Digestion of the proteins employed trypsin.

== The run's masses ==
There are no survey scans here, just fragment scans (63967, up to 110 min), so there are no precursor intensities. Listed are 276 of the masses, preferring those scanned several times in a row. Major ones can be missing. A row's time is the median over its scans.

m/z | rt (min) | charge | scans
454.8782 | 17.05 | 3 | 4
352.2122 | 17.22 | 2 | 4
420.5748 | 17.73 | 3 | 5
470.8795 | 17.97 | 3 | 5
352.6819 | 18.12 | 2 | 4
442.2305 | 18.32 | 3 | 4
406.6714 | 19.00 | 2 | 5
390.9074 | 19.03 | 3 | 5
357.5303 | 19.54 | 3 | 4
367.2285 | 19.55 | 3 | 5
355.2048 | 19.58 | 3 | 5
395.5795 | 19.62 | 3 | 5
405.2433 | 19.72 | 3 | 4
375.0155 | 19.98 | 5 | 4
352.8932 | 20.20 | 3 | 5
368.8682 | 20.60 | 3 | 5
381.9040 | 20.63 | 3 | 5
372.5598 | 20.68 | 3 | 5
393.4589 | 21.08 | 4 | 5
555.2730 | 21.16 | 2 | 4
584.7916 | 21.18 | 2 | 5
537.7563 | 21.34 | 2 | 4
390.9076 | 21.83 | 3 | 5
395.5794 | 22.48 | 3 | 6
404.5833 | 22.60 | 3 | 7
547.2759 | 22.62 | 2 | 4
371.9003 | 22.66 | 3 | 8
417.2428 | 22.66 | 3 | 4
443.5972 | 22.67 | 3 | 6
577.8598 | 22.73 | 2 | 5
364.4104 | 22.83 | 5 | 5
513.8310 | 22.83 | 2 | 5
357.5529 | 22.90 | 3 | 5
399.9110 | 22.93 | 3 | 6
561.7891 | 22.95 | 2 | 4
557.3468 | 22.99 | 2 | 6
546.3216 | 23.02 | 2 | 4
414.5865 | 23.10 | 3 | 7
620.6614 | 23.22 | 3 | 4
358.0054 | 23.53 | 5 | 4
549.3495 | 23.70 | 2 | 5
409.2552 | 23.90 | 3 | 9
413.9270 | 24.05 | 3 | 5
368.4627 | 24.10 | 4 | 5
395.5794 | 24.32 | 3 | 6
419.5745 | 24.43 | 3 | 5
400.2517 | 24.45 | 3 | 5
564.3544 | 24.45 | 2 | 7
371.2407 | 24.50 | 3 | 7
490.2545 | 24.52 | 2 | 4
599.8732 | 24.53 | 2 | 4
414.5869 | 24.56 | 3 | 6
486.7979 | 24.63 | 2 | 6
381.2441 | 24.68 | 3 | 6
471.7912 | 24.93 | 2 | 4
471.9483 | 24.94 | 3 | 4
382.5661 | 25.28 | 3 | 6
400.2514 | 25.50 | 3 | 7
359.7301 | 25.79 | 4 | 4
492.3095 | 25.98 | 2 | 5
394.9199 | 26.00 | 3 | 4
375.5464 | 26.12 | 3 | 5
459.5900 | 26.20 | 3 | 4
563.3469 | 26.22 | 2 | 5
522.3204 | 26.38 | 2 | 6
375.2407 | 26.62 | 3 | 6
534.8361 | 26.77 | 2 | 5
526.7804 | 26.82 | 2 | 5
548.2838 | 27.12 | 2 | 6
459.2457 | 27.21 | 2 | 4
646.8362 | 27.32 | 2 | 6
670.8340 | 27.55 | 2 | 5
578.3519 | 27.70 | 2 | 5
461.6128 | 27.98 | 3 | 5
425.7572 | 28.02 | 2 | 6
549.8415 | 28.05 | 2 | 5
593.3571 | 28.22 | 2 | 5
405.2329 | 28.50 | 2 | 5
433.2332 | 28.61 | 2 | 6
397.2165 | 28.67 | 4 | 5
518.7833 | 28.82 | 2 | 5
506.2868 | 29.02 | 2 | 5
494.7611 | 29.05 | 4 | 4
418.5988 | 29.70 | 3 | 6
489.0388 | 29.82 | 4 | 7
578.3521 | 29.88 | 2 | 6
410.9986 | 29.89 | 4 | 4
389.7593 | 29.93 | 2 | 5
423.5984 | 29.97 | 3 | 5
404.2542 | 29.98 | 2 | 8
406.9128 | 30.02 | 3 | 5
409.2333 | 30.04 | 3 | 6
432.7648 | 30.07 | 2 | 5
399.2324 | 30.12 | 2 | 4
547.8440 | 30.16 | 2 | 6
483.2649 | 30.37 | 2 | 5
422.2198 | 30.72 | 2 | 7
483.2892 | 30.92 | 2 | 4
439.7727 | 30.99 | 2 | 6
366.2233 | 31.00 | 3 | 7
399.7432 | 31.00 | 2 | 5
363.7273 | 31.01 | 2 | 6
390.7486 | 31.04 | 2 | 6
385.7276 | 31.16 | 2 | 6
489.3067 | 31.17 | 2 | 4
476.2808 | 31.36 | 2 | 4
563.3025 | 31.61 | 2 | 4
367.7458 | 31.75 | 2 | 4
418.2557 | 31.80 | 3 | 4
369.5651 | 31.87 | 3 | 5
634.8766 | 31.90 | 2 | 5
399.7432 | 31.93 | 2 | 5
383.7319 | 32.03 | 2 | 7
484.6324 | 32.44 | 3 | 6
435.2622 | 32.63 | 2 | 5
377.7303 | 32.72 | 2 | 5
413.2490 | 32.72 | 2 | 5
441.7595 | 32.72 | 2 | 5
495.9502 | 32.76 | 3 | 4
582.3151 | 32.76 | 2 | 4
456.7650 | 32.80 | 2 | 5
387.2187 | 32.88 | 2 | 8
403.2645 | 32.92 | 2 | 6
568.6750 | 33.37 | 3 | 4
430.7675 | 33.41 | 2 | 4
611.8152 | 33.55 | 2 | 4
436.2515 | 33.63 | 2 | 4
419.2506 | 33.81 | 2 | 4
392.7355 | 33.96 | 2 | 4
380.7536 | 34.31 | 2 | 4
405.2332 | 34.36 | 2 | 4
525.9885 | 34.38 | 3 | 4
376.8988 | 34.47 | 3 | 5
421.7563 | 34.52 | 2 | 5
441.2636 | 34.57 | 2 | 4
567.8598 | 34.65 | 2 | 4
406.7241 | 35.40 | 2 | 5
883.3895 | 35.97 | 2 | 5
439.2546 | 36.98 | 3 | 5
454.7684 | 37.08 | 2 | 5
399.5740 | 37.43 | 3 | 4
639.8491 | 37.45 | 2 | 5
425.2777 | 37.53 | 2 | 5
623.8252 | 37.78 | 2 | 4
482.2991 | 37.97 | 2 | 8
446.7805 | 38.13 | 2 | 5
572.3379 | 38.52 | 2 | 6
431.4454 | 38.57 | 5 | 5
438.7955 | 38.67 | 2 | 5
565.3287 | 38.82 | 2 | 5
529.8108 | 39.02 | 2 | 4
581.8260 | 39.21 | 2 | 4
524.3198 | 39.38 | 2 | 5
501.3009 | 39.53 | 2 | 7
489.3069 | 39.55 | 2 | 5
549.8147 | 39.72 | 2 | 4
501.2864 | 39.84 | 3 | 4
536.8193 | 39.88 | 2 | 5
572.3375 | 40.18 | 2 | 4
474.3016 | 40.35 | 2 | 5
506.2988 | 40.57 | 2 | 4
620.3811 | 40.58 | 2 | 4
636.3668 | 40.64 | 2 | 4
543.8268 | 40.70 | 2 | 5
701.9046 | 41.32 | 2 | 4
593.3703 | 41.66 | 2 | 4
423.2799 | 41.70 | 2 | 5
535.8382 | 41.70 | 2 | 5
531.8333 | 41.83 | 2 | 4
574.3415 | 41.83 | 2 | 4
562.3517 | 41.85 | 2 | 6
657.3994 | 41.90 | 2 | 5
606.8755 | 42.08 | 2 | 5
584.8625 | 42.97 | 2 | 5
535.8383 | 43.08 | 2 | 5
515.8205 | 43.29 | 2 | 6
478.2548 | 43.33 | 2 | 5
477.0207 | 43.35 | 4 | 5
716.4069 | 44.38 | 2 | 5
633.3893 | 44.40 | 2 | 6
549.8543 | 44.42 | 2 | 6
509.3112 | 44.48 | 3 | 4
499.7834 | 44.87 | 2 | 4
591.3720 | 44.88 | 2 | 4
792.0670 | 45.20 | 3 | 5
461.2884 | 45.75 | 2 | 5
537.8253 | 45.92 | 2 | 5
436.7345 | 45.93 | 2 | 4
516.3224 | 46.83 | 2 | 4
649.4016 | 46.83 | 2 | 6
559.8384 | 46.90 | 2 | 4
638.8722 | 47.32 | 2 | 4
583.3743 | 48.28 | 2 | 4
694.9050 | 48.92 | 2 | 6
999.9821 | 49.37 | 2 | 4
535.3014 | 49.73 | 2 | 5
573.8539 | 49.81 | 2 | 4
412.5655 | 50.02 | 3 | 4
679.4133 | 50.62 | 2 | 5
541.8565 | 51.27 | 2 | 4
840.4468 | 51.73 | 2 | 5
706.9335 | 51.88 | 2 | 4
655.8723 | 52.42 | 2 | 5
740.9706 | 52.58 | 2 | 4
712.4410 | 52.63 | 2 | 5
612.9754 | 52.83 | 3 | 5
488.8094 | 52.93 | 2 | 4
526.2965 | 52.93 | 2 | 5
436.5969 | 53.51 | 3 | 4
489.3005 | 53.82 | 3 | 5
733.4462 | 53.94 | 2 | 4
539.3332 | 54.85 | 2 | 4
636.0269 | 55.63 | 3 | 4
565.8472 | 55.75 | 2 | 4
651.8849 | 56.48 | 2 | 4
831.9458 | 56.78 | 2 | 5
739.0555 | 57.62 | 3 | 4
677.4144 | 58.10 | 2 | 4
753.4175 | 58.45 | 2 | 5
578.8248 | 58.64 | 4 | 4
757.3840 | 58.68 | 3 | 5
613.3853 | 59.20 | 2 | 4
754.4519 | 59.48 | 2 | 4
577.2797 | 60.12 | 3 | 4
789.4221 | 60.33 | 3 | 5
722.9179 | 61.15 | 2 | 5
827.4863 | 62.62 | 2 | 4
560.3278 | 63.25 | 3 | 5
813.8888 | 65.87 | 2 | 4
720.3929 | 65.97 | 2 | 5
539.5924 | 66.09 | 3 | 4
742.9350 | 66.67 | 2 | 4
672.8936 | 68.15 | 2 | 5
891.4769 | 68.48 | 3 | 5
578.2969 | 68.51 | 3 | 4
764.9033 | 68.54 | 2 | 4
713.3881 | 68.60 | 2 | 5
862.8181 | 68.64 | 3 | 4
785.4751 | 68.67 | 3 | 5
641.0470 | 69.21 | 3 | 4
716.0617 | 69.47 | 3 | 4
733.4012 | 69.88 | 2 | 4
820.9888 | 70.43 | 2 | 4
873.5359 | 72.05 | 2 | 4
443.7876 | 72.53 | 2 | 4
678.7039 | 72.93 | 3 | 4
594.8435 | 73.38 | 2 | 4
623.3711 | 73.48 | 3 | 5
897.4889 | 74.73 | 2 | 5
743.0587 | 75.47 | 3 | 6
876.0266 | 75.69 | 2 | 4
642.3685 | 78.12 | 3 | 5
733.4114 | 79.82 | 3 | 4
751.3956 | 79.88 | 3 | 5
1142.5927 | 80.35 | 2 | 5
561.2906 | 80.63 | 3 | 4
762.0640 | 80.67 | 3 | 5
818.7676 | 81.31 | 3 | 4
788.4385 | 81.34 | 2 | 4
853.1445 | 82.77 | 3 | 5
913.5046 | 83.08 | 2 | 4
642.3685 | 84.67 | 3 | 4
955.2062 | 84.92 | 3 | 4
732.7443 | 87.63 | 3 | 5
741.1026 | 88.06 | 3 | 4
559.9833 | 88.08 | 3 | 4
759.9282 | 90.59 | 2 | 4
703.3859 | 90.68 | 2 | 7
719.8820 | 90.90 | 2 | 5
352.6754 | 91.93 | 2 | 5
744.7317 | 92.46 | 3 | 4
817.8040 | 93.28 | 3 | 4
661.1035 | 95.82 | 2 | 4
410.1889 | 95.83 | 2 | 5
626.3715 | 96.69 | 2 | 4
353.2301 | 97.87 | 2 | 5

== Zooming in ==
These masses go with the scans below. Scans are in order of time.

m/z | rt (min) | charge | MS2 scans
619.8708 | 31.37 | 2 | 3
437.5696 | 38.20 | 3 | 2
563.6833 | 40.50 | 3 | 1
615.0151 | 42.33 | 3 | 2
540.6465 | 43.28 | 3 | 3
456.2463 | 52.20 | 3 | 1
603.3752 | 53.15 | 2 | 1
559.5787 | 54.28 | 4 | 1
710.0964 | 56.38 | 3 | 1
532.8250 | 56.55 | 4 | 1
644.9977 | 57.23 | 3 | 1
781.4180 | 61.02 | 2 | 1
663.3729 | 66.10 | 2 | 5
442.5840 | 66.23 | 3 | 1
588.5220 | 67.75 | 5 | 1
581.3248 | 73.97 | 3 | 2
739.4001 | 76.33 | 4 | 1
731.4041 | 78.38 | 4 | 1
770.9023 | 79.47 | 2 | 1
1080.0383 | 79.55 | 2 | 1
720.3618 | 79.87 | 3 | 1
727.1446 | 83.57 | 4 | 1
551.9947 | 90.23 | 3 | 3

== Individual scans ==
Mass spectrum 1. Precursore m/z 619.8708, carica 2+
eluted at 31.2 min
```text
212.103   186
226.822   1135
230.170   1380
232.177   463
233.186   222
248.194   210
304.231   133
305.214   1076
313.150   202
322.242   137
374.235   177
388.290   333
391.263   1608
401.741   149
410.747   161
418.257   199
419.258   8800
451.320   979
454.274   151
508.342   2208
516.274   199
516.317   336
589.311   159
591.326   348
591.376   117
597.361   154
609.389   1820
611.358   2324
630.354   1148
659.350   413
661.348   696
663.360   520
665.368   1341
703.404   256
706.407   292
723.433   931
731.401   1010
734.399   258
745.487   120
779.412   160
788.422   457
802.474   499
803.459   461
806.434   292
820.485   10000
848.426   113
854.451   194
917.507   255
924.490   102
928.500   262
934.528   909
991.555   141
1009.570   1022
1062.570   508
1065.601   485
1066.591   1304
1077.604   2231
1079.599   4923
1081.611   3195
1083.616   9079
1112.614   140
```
Shortlist: no peptide assigned

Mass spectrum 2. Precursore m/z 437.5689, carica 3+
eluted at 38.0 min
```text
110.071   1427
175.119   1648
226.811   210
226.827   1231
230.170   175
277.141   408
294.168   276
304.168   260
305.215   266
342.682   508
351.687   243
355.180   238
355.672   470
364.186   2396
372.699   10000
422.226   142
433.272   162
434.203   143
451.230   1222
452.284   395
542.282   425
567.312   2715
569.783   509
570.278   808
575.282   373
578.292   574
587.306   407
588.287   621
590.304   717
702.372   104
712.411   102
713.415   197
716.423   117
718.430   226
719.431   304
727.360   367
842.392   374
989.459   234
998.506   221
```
Shortlist:
- (+304.21)-FDHRFER | near certain
Peak annotations:
y5 2+: 372.70
b2: 567.31
y5-NH3 2+: 364.19
y1: 175.12
imm H: 110.07
y3: 451.23
internal HRFE: 570.28
y4-NH3: 590.30
b1: 452.28
y6-NH3: 842.39
y5-NH3: 727.36
internal HR: 294.17
tag ion: 305.22
y4 2+: 304.17
y3-NH3: 434.20
b4-NH3 2+: 422.23

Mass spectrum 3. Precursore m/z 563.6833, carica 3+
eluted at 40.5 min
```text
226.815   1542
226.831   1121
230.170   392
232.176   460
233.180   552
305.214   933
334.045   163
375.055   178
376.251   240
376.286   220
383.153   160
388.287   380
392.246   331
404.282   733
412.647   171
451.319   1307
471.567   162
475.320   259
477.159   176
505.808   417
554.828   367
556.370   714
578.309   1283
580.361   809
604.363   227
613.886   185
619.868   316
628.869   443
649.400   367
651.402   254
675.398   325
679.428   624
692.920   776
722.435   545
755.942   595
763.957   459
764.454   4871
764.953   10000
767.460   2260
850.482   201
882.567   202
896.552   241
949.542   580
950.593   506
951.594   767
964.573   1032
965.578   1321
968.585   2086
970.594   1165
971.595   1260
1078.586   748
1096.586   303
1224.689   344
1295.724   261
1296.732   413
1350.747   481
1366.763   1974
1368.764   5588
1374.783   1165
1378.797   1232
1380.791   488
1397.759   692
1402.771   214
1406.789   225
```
Shortlist:
- (+304.21)-SADK(+304.21)VEK(+304.21) | very likely
Peak annotations:
y1: 451.32
b3: 578.31
tag ion: 305.21
y2: 580.36
y4 2+: 556.37
y3: 679.43
b4 2+: 505.81
y6 2+: 649.40
b1: 392.25
b6 2+: 619.87
y5 2+: 613.89

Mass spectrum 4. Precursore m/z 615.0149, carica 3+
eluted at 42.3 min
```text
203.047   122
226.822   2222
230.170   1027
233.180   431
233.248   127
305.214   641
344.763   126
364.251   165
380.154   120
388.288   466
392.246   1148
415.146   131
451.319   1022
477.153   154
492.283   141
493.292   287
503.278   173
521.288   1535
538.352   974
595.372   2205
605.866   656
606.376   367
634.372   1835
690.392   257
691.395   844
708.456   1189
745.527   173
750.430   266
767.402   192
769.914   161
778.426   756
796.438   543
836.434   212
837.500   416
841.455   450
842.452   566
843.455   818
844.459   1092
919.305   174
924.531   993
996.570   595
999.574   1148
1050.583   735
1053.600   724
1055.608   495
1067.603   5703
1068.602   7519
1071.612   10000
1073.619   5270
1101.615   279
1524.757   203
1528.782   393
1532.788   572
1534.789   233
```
Shortlist: no confident match

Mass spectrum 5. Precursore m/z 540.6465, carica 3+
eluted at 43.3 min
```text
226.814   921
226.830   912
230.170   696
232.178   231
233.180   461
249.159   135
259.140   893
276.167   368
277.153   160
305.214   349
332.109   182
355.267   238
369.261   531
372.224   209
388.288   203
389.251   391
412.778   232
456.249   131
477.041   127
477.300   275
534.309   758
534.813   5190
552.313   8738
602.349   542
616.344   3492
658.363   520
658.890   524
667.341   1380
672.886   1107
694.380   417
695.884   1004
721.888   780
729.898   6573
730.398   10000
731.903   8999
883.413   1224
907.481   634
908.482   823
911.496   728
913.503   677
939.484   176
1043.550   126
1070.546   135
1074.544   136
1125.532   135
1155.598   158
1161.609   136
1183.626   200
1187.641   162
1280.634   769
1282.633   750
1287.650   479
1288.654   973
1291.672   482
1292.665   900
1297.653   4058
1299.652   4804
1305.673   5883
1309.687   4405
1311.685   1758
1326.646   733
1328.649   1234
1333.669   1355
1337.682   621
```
Shortlist:
- (+304.21)-K(+304.21)SEDYLTR | near certain
Peak annotations:
y4: 552.31
b4 2+: 534.81
b5 2+: 616.34
y5: 667.34
y7: 883.41
b6 2+: 672.89
y2-NH3: 259.14
b1 2+: 369.26
y3: 389.25
y2: 276.17
tag ion: 305.21
b3 2+: 477.30
b2 2+: 412.78
y3-NH3: 372.22
internal SED: 332.11

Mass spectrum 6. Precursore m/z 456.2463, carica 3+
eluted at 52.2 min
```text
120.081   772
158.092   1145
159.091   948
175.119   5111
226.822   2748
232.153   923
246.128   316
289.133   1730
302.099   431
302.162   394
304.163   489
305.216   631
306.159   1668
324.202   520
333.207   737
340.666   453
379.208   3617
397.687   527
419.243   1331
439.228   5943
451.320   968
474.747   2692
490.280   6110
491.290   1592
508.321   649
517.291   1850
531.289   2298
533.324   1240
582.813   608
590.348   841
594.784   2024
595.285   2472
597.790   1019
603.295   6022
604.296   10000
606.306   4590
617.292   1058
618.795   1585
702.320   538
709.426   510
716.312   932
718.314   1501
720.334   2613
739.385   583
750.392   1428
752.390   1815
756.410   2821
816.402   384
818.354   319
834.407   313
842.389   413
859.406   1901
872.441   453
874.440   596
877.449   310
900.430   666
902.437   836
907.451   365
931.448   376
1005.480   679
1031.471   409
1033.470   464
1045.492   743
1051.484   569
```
Shortlist:
- (+304.21)-WRDDAIMR | near certain
Peak annotations:
y4: 490.28
b4 2+: 439.23
y1: 175.12
b5 2+: 474.75
y6: 720.33
b6 2+: 531.29
y7-NH3: 859.41
y2-NH3: 289.13
y2: 306.16
b1: 491.29
y3: 419.24
y1-NH3: 158.09
imm W: 159.09
tag ion: 305.22
y6-H2O: 702.32
b2 2+: 324.20
internal DDA: 302.10
b4: 877.45

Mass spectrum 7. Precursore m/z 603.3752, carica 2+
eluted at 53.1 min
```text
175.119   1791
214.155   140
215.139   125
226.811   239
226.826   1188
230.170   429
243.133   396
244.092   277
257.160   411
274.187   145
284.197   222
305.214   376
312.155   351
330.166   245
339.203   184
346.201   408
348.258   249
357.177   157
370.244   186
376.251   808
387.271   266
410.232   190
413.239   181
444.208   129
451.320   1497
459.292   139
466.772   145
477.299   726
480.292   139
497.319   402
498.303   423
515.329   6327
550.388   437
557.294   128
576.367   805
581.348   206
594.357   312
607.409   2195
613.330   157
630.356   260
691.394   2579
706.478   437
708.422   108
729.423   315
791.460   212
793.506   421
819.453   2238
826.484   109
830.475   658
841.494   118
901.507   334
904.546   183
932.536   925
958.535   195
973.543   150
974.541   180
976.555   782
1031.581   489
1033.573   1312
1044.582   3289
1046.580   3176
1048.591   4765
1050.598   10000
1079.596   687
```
Shortlist:
- AVLESVGVK(+304.21) | very likely
Peak annotations:
y3: 607.41
y1: 451.32
y4: 706.48
y2: 550.39
y5: 793.51
tag ion: 305.21
b3: 284.20
y6-H2O: 904.55
b4: 413.24

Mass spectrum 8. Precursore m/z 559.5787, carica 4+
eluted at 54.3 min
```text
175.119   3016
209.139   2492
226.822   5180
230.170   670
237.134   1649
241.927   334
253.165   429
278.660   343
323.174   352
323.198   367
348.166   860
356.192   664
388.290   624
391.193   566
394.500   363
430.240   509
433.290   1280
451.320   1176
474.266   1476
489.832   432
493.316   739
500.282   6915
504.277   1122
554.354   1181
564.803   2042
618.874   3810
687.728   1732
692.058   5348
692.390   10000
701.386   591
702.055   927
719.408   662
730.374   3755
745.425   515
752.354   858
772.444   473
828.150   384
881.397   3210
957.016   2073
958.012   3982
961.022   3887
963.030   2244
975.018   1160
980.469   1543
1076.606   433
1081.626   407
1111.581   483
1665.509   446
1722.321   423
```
Shortlist:
- (+304.21)-QK(+304.21)IEEIRPELSER | near certain
Peak annotations:
y8 2+: 500.28
b5 2+: 618.87
y6: 730.37
y1: 175.12
y9 2+: 564.80
b12 3+: 687.73
b2 2+: 433.29
b4 2+: 554.35
y4: 504.28
y3: 391.19
y9-NH3: 1111.58
b3 2+: 489.83

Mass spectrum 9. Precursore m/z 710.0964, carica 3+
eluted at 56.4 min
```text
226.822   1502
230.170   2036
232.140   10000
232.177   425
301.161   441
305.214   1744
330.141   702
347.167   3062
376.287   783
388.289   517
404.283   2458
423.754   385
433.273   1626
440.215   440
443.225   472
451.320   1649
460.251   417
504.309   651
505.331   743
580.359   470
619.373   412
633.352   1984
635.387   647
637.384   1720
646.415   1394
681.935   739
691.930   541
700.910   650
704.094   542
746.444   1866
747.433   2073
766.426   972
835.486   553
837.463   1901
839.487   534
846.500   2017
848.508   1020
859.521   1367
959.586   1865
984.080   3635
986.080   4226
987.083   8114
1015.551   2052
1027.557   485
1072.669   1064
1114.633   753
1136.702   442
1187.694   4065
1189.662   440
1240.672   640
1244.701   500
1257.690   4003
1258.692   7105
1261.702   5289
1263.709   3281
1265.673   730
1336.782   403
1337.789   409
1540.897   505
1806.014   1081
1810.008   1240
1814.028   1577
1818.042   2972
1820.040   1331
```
Shortlist:
- (+304.21)-QAEILK(+304.21)AEGEK(+304.21) | near certain
Peak annotations:
b3: 633.35
y5: 837.46
b4: 746.44
tag ion: 305.21
y3: 637.38
y1: 451.32
b1: 433.27
b6 2+: 646.42
b5: 859.52
y10 2+: 848.51
y4: 766.43
b7 2+: 681.94
b2: 504.31
y6 2+: 635.39
p-H2O 3+: 704.09
y7 2+: 691.93
b10 2+: 839.49
y2: 580.36
y3-H2O: 619.37

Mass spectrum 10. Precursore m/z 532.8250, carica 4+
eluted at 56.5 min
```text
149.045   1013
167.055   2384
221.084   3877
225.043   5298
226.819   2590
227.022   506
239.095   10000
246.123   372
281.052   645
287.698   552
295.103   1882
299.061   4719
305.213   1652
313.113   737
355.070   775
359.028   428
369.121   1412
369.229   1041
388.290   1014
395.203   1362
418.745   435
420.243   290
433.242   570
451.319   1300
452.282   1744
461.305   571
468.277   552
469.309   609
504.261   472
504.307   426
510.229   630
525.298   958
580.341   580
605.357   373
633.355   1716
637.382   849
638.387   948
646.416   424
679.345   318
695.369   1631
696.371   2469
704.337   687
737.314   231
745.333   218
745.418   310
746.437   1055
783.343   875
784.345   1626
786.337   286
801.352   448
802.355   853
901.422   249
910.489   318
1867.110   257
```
The same neutral mass as scan 9, in a different charge state and at about the same time. Recurring here: that scan's b2, b3, b4, b6 2+, y1 and y3.
Shortlist:
- (+304.21)-QAEILK(+304.21)AEGEK(+304.21) | very likely
Peak annotations:
b3: 633.36
tag ion: 305.21
y1: 451.32
b4: 746.44
y3: 637.38
b2: 504.31
b6 2+: 646.42
a3: 605.36
Likely co-fragmented peptide: (+304.21)-FQDVGSFDYGR, charge 3, m/z 532.27; its peaks: y3 395.20, y4 510.23, b2 580.34, b3 695.37, y7 801.35

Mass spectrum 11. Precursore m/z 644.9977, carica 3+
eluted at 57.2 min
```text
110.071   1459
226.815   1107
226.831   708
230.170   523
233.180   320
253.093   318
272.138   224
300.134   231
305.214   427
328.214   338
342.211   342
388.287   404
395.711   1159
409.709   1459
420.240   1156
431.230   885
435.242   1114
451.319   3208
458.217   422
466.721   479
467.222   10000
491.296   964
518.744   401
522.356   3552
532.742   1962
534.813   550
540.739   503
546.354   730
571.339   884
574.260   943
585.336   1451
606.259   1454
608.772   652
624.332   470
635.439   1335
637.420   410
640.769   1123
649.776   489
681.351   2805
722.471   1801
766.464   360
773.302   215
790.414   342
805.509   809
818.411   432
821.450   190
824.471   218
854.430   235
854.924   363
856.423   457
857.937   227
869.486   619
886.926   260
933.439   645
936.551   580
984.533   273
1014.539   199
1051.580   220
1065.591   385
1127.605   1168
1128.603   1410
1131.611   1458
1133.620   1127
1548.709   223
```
Shortlist:
- (+304.21)-DFGGHDM(+15.99)MSLAK(+304.21) | toss-up
- (+304.21)-DFGGHDMM(+15.99)SLAK(+304.21) | toss-up
Peak annotations (top candidate):
b6 2+: 467.22
y2: 522.36
y1: 451.32
b4: 681.35
y4: 722.47
imm H: 110.07
b5 2+: 409.71
b8 2+: 606.26
y3: 635.44
b1: 420.24
b9-H2O 2+: 640.77
b6: 933.44
y6-CH4SO: 936.55
b7 2+: 540.74
b9 2+: 649.78
b3: 624.33
b5: 818.41
tag ion: 305.21
b6-H2O 2+: 458.22
a5: 790.41
internal HD: 253.09
y7-CH4SO: 1051.58

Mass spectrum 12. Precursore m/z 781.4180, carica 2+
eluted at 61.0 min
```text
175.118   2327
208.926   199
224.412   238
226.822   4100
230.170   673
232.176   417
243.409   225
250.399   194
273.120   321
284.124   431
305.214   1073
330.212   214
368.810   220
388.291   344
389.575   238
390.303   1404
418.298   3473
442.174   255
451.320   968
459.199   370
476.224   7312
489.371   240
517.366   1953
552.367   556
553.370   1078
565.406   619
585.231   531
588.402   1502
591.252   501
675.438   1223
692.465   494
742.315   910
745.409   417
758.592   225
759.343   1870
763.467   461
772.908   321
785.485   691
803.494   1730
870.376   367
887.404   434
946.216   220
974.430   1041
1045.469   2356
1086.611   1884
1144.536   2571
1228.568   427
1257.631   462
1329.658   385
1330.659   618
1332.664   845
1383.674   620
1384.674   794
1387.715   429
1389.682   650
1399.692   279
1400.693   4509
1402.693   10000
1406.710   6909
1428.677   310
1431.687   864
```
Shortlist:
- (+304.21)-LVASQPADWDR | near certain
Peak annotations:
y3: 476.22
b1: 418.30
y10: 1144.54
y9: 1045.47
y1: 175.12
b2: 517.37
b8: 1086.61
y6: 759.34
b5: 803.49
b3: 588.40
a1: 390.30
b4: 675.44
tag ion: 305.21
y8: 974.43
y6-NH3: 742.32
b5-H2O: 785.49
internal PADWD: 585.23
y4: 591.25
y7: 887.40
internal PAD: 284.12
b10: 1387.72
y3-NH3: 459.20
y7-NH3: 870.38
y2-NH3: 273.12
p-NH3 2+: 772.91
a2: 489.37

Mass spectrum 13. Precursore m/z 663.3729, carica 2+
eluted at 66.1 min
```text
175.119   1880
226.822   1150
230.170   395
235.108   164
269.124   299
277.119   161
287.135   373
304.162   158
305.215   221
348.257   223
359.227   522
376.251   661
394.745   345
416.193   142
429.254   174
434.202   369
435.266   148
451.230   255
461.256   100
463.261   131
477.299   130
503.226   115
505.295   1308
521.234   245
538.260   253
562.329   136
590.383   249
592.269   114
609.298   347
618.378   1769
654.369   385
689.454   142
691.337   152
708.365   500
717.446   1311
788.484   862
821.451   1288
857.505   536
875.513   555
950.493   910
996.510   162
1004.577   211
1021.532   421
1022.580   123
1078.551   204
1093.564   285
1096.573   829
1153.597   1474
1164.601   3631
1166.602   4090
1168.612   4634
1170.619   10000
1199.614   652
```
Shortlist:
- (+304.21)-AEIVASFER | near certain
Peak annotations:
y1: 175.12
b3: 618.38
b4: 717.45
b2: 505.30
y7: 821.45
y8: 950.49
b5: 788.48
b1: 376.25
b6: 875.51
b6-H2O: 857.51
y6: 708.37
p-H2O 2+: 654.37
y2-NH3: 287.14
y3-NH3: 434.20
y5: 609.30
y3: 451.23
y4: 538.26
a3: 590.38
y4-NH3: 521.23
a1: 348.26
tag ion: 305.22
b7-H2O: 1004.58
y2: 304.16
y6-NH3: 691.34
a4: 689.45
a2: 477.30
b7: 1022.58
y5-NH3: 592.27

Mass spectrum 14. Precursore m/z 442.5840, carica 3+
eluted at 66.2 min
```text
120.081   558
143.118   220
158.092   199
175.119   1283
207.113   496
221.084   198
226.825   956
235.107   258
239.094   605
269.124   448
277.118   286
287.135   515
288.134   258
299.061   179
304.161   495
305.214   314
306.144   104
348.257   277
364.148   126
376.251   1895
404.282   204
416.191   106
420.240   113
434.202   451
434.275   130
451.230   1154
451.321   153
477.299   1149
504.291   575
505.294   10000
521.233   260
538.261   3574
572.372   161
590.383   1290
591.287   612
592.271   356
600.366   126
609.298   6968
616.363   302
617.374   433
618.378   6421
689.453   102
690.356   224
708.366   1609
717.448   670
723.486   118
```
The same neutral mass as scan 13, at another charge and at about the same time. Recurring here: that scan's b3, b4, y1, y2, y3, y4, y5 and y6.
Shortlist:
- (+304.21)-AEIVASFER | near certain
Peak annotations:
b2: 505.29
y5: 609.30
b3: 618.38
y4: 538.26
b1: 376.25
y6: 708.37
a3: 590.38
y1: 175.12
y3: 451.23
a2: 477.30
b4: 717.45
y5-H2O: 591.29
imm F: 120.08
y2-NH3: 287.14
internal SF-CO: 207.11
y2: 304.16
y3-NH3: 434.20
y5-NH3: 592.27
tag ion: 305.21
internal FE: 277.12
a1: 348.26
y4-NH3: 521.23
internal SF: 235.11
internal ASF-H2O: 288.13
y6-H2O: 690.36
y1-NH3: 158.09
b3-H2O: 600.37
internal SFE: 364.15
internal ASF: 306.14
a4: 689.45

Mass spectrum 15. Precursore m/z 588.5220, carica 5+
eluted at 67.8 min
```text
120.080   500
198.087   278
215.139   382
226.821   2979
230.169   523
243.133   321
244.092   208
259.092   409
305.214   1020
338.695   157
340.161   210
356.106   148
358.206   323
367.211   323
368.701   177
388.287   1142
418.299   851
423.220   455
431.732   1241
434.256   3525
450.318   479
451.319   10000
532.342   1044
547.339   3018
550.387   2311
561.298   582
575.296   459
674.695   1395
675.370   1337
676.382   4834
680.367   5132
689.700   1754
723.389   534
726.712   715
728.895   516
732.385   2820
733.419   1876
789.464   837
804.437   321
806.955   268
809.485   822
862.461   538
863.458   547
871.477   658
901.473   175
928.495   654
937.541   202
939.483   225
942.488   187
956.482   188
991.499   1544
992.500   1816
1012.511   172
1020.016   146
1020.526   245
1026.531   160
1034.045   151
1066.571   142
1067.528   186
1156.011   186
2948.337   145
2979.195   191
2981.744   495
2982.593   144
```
Shortlist:
- (+304.21)-EIELENK(+304.21)FENM(+15.99)GAQMVK(+304.21) | near certain
Peak annotations:
y1: 451.32
b3: 676.38
b1: 434.26
b2: 547.34
y2: 550.39
tag ion: 305.21
b4: 789.46
y4: 809.49
imm F: 120.08
internal IE-CO: 215.14
internal IE: 243.13
internal EN: 244.09
y6: 937.54

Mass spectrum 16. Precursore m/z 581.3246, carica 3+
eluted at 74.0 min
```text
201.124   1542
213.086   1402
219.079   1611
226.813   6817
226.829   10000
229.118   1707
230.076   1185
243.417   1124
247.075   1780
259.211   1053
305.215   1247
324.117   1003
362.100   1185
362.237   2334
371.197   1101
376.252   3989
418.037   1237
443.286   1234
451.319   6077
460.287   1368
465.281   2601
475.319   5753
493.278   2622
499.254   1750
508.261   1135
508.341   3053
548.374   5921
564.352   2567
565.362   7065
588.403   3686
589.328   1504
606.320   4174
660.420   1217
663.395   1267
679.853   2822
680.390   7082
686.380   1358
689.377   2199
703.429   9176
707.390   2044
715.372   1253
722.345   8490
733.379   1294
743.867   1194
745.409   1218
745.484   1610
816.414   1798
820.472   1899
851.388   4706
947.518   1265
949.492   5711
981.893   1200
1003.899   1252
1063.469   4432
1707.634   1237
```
Shortlist:
- (+304.21)-AVLDMDLDGGK(+304.21) | near certain
Peak annotations:
b4: 703.43
y4: 680.39
y3: 565.36
y1: 451.32
b2: 475.32
b6: 949.49
b1: 376.25
b3: 588.40
y2: 508.34
tag ion: 305.22
internal DGG: 230.08
internal DMD: 362.10

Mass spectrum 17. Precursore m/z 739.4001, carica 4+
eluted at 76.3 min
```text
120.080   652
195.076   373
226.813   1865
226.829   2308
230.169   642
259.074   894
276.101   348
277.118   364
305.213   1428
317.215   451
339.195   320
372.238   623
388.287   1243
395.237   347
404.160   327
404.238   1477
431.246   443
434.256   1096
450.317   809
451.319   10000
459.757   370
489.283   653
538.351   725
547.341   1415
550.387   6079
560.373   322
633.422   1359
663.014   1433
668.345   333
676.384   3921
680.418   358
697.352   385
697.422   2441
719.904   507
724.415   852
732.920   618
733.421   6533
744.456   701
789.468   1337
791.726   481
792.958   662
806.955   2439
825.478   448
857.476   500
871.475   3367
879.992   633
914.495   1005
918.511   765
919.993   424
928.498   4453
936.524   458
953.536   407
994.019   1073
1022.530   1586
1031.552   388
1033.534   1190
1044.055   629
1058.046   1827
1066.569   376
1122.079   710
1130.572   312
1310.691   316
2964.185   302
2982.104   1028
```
Against scan 15, the neutral mass is about 16.00 Da heavier. The peaks in common include scan 15's b1, b2, b3, b4, y1 and y2. Moved by the same mass: that scan's y4 to 825.48, y6 to 953.54.
Shortlist:
- (+304.21)-EIELENK(+304.21)FENM(+15.99)GAQM(+15.99)VK(+304.21) | near certain
Peak annotations:
y1: 451.32
y2: 550.39
b3: 676.38
y3: 697.42
tag ion: 305.21
b2: 547.34
y3-CH4SO: 633.42
b4: 789.47
b1: 434.26
b7-NH3 2+: 724.42
b5: 918.51
imm F: 120.08
b7 2+: 732.92
y6-NH3: 936.52
y4: 825.48
y6: 953.54
internal M(+15.99)GA: 276.10
internal M(+15.99)GAQ: 404.16

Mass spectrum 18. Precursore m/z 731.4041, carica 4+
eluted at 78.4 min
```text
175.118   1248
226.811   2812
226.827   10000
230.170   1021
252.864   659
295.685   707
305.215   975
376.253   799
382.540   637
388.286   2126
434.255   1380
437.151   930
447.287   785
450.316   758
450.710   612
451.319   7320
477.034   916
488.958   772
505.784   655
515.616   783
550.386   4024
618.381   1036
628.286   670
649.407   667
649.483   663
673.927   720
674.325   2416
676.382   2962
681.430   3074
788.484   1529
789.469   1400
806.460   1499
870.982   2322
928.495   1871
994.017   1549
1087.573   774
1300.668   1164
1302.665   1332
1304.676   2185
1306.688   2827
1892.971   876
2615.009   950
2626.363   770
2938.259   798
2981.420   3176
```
Relative to scan 15, this peptide measures about 15.99 Da lighter. Recurring here: that scan's b1, b3, b4, y1 and y2.
Shortlist:
- (+304.21)-EIELENK(+304.21)FENMGAQMVK(+304.21) | near certain
Peak annotations:
y1: 451.32
y2: 550.39
y3: 681.43
b3: 676.38
b9 2+: 870.98
b8 2+: 806.46
b4: 789.47
b1: 434.26
tag ion: 305.22

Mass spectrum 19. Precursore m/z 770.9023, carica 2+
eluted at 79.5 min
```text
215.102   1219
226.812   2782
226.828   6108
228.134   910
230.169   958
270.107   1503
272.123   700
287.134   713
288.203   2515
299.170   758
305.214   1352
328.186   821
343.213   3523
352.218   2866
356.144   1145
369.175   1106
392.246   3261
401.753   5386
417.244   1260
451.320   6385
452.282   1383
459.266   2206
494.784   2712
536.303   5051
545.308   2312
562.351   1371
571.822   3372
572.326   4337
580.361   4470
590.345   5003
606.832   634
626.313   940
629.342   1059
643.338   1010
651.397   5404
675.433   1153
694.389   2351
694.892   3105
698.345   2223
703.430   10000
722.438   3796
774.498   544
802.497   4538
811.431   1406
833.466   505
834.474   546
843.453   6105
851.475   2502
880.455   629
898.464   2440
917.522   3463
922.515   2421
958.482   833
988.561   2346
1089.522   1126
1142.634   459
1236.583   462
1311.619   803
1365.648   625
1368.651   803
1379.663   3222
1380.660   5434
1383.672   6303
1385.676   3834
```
Shortlist:
- (+304.21)-FMDLSPEELR | very likely
Peak annotations:
y7: 843.45
y2: 288.20
b5: 898.46
b3: 698.35
b4: 811.43
b1: 452.28
tag ion: 305.21
y3: 417.24
y9: 1089.52
y5: 643.34
y5-NH3: 626.31
y8: 958.48
b5-H2O: 880.46
Likely co-fragmented peptide: (+304.21)-SPTIVDATANLAEAAEK(+304.21), charge 3, m/z 770.43; its peaks: y1 451.32, y2 580.36, b3 590.35, y3 651.40, b4 703.43, y4 722.44, b5 802.50, y5 851.48, b6 917.52, y6 922.52, b7 988.56

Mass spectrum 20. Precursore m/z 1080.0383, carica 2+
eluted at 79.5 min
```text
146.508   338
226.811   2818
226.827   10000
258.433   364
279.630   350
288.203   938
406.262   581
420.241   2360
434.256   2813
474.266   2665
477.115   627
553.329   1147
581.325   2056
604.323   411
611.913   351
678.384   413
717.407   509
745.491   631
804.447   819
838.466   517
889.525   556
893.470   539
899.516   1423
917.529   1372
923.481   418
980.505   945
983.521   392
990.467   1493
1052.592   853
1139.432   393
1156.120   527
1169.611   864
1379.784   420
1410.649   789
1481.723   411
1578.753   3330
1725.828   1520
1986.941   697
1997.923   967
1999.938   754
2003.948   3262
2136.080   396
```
Shortlist:
- (+304.21)-EFPAGSYLWSQDGEIR | near certain
Peak annotations:
y14: 1578.75
b1: 434.26
y4: 474.27
b2: 581.33
y15: 1725.83
y8: 990.47
a2: 553.33
y2: 288.20
b8: 1169.61
y12: 1410.65
a1: 406.26
b6: 893.47
b3: 678.38
y13: 1481.72

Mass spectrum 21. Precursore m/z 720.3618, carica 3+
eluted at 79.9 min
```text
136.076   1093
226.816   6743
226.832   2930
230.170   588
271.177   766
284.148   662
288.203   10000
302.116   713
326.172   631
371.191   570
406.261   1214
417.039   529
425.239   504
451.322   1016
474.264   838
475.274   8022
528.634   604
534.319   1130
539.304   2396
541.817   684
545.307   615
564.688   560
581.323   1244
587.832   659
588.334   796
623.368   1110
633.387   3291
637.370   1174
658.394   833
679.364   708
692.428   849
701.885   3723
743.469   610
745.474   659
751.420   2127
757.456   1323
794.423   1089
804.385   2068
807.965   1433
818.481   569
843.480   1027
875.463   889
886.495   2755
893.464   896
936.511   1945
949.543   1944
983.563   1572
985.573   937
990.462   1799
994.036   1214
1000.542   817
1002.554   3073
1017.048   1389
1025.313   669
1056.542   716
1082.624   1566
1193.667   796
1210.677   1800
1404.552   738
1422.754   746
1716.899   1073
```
The same neutral mass as scan 20, in a different charge state and at about the same time. Shared peaks include that scan's b2, b6, y2, y4 and y8.
Shortlist:
- (+304.21)-EFPAGSYLWSQDGEIR | very likely
Peak annotations:
y2: 288.20
y7: 804.39
y8: 990.46
b2: 581.32
a1: 406.26
imm Y: 136.08
b6: 893.46
b6-H2O: 875.46
y4: 474.26
y2-NH3: 271.18
b7: 1056.54

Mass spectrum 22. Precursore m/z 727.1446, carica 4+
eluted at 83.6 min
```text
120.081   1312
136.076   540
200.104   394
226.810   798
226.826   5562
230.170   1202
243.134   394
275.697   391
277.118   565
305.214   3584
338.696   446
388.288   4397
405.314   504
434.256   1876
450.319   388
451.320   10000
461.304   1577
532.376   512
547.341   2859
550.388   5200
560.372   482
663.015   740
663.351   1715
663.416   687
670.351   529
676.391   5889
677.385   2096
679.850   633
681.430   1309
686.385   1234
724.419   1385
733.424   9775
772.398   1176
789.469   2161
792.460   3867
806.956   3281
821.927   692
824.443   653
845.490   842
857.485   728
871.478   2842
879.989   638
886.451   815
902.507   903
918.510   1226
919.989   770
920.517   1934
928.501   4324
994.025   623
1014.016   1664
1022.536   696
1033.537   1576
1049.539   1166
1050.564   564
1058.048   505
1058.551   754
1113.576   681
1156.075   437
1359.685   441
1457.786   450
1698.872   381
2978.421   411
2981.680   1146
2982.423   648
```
Relative to scan 18, the neutral mass is about 17.04 Da lighter. The peaks in common include that scan's b1, b4, y1, y2 and y3.
Shortlist:
- (+304.21)-EIELENK(+304.21)FENMGAQ(-17.03)MVK(+304.21) | toss-up
- (+304.21)-EIELEN(-17.03)K(+304.21)FENMGAQMVK(+304.21) | long shot
Peak annotations (top candidate):
y1: 451.32
internal ENK(+304.21): 676.39
y2: 550.39
y11-H2O 2+: 928.50
y4: 792.46
tag ion: 305.21
b2: 547.34
b4: 789.47
y6: 920.52
b1: 434.26
b7-NH3 2+: 724.42
imm F: 120.08
y3: 681.43
b5: 918.51
y3-H2O: 663.42
internal FE: 277.12
y2-H2O: 532.38
internal IE: 243.13
y2 2+: 275.70

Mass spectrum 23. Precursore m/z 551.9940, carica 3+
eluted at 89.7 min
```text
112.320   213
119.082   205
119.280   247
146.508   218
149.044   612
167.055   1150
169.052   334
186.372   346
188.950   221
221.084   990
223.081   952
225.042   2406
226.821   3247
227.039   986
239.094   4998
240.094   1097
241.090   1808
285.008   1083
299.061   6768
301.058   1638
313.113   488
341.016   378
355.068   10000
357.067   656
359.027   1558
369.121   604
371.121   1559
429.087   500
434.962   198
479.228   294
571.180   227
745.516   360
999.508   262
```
Shortlist: unidentified

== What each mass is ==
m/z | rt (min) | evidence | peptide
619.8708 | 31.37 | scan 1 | unknown
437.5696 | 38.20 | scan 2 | (+304.21)-FDHRFER
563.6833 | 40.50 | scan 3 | (+304.21)-SADK(+304.21)VEK(+304.21)
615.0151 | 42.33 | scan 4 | unknown
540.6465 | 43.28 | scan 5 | (+304.21)-K(+304.21)SEDYLTR
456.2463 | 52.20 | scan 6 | (+304.21)-WRDDAIMR
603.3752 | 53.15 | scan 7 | AVLESVGVK(+304.21)
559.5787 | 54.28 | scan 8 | (+304.21)-QK(+304.21)IEEIRPELSER
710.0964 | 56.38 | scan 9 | (+304.21)-QAEILK(+304.21)AEGEK(+304.21)
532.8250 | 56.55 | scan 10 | (+304.21)-QAEILK(+304.21)AEGEK(+304.21)
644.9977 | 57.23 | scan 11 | (+304.21)-DFGGHDM(+15.99)MSLAK(+304.21) (site uncertain)
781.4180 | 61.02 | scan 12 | (+304.21)-LVASQPADWDR
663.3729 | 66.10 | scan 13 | (+304.21)-AEIVASFER
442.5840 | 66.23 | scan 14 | (+304.21)-AEIVASFER
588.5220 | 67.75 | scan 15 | (+304.21)-EIELENK(+304.21)FENM(+15.99)GAQMVK(+304.21)
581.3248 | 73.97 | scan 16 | (+304.21)-AVLDMDLDGGK(+304.21)
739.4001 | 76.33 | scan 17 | (+304.21)-EIELENK(+304.21)FENM(+15.99)GAQM(+15.99)VK(+304.21)
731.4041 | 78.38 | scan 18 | (+304.21)-EIELENK(+304.21)FENMGAQMVK(+304.21)
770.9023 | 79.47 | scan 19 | (+304.21)-FMDLSPEELR
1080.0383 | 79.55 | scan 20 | (+304.21)-EFPAGSYLWSQDGEIR
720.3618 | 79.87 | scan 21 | (+304.21)-EFPAGSYLWSQDGEIR
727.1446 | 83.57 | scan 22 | (+304.21)-EIELENK(+304.21)FENMGAQ(-17.03)MVK(+304.21) (uncertain)
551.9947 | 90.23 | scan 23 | unknown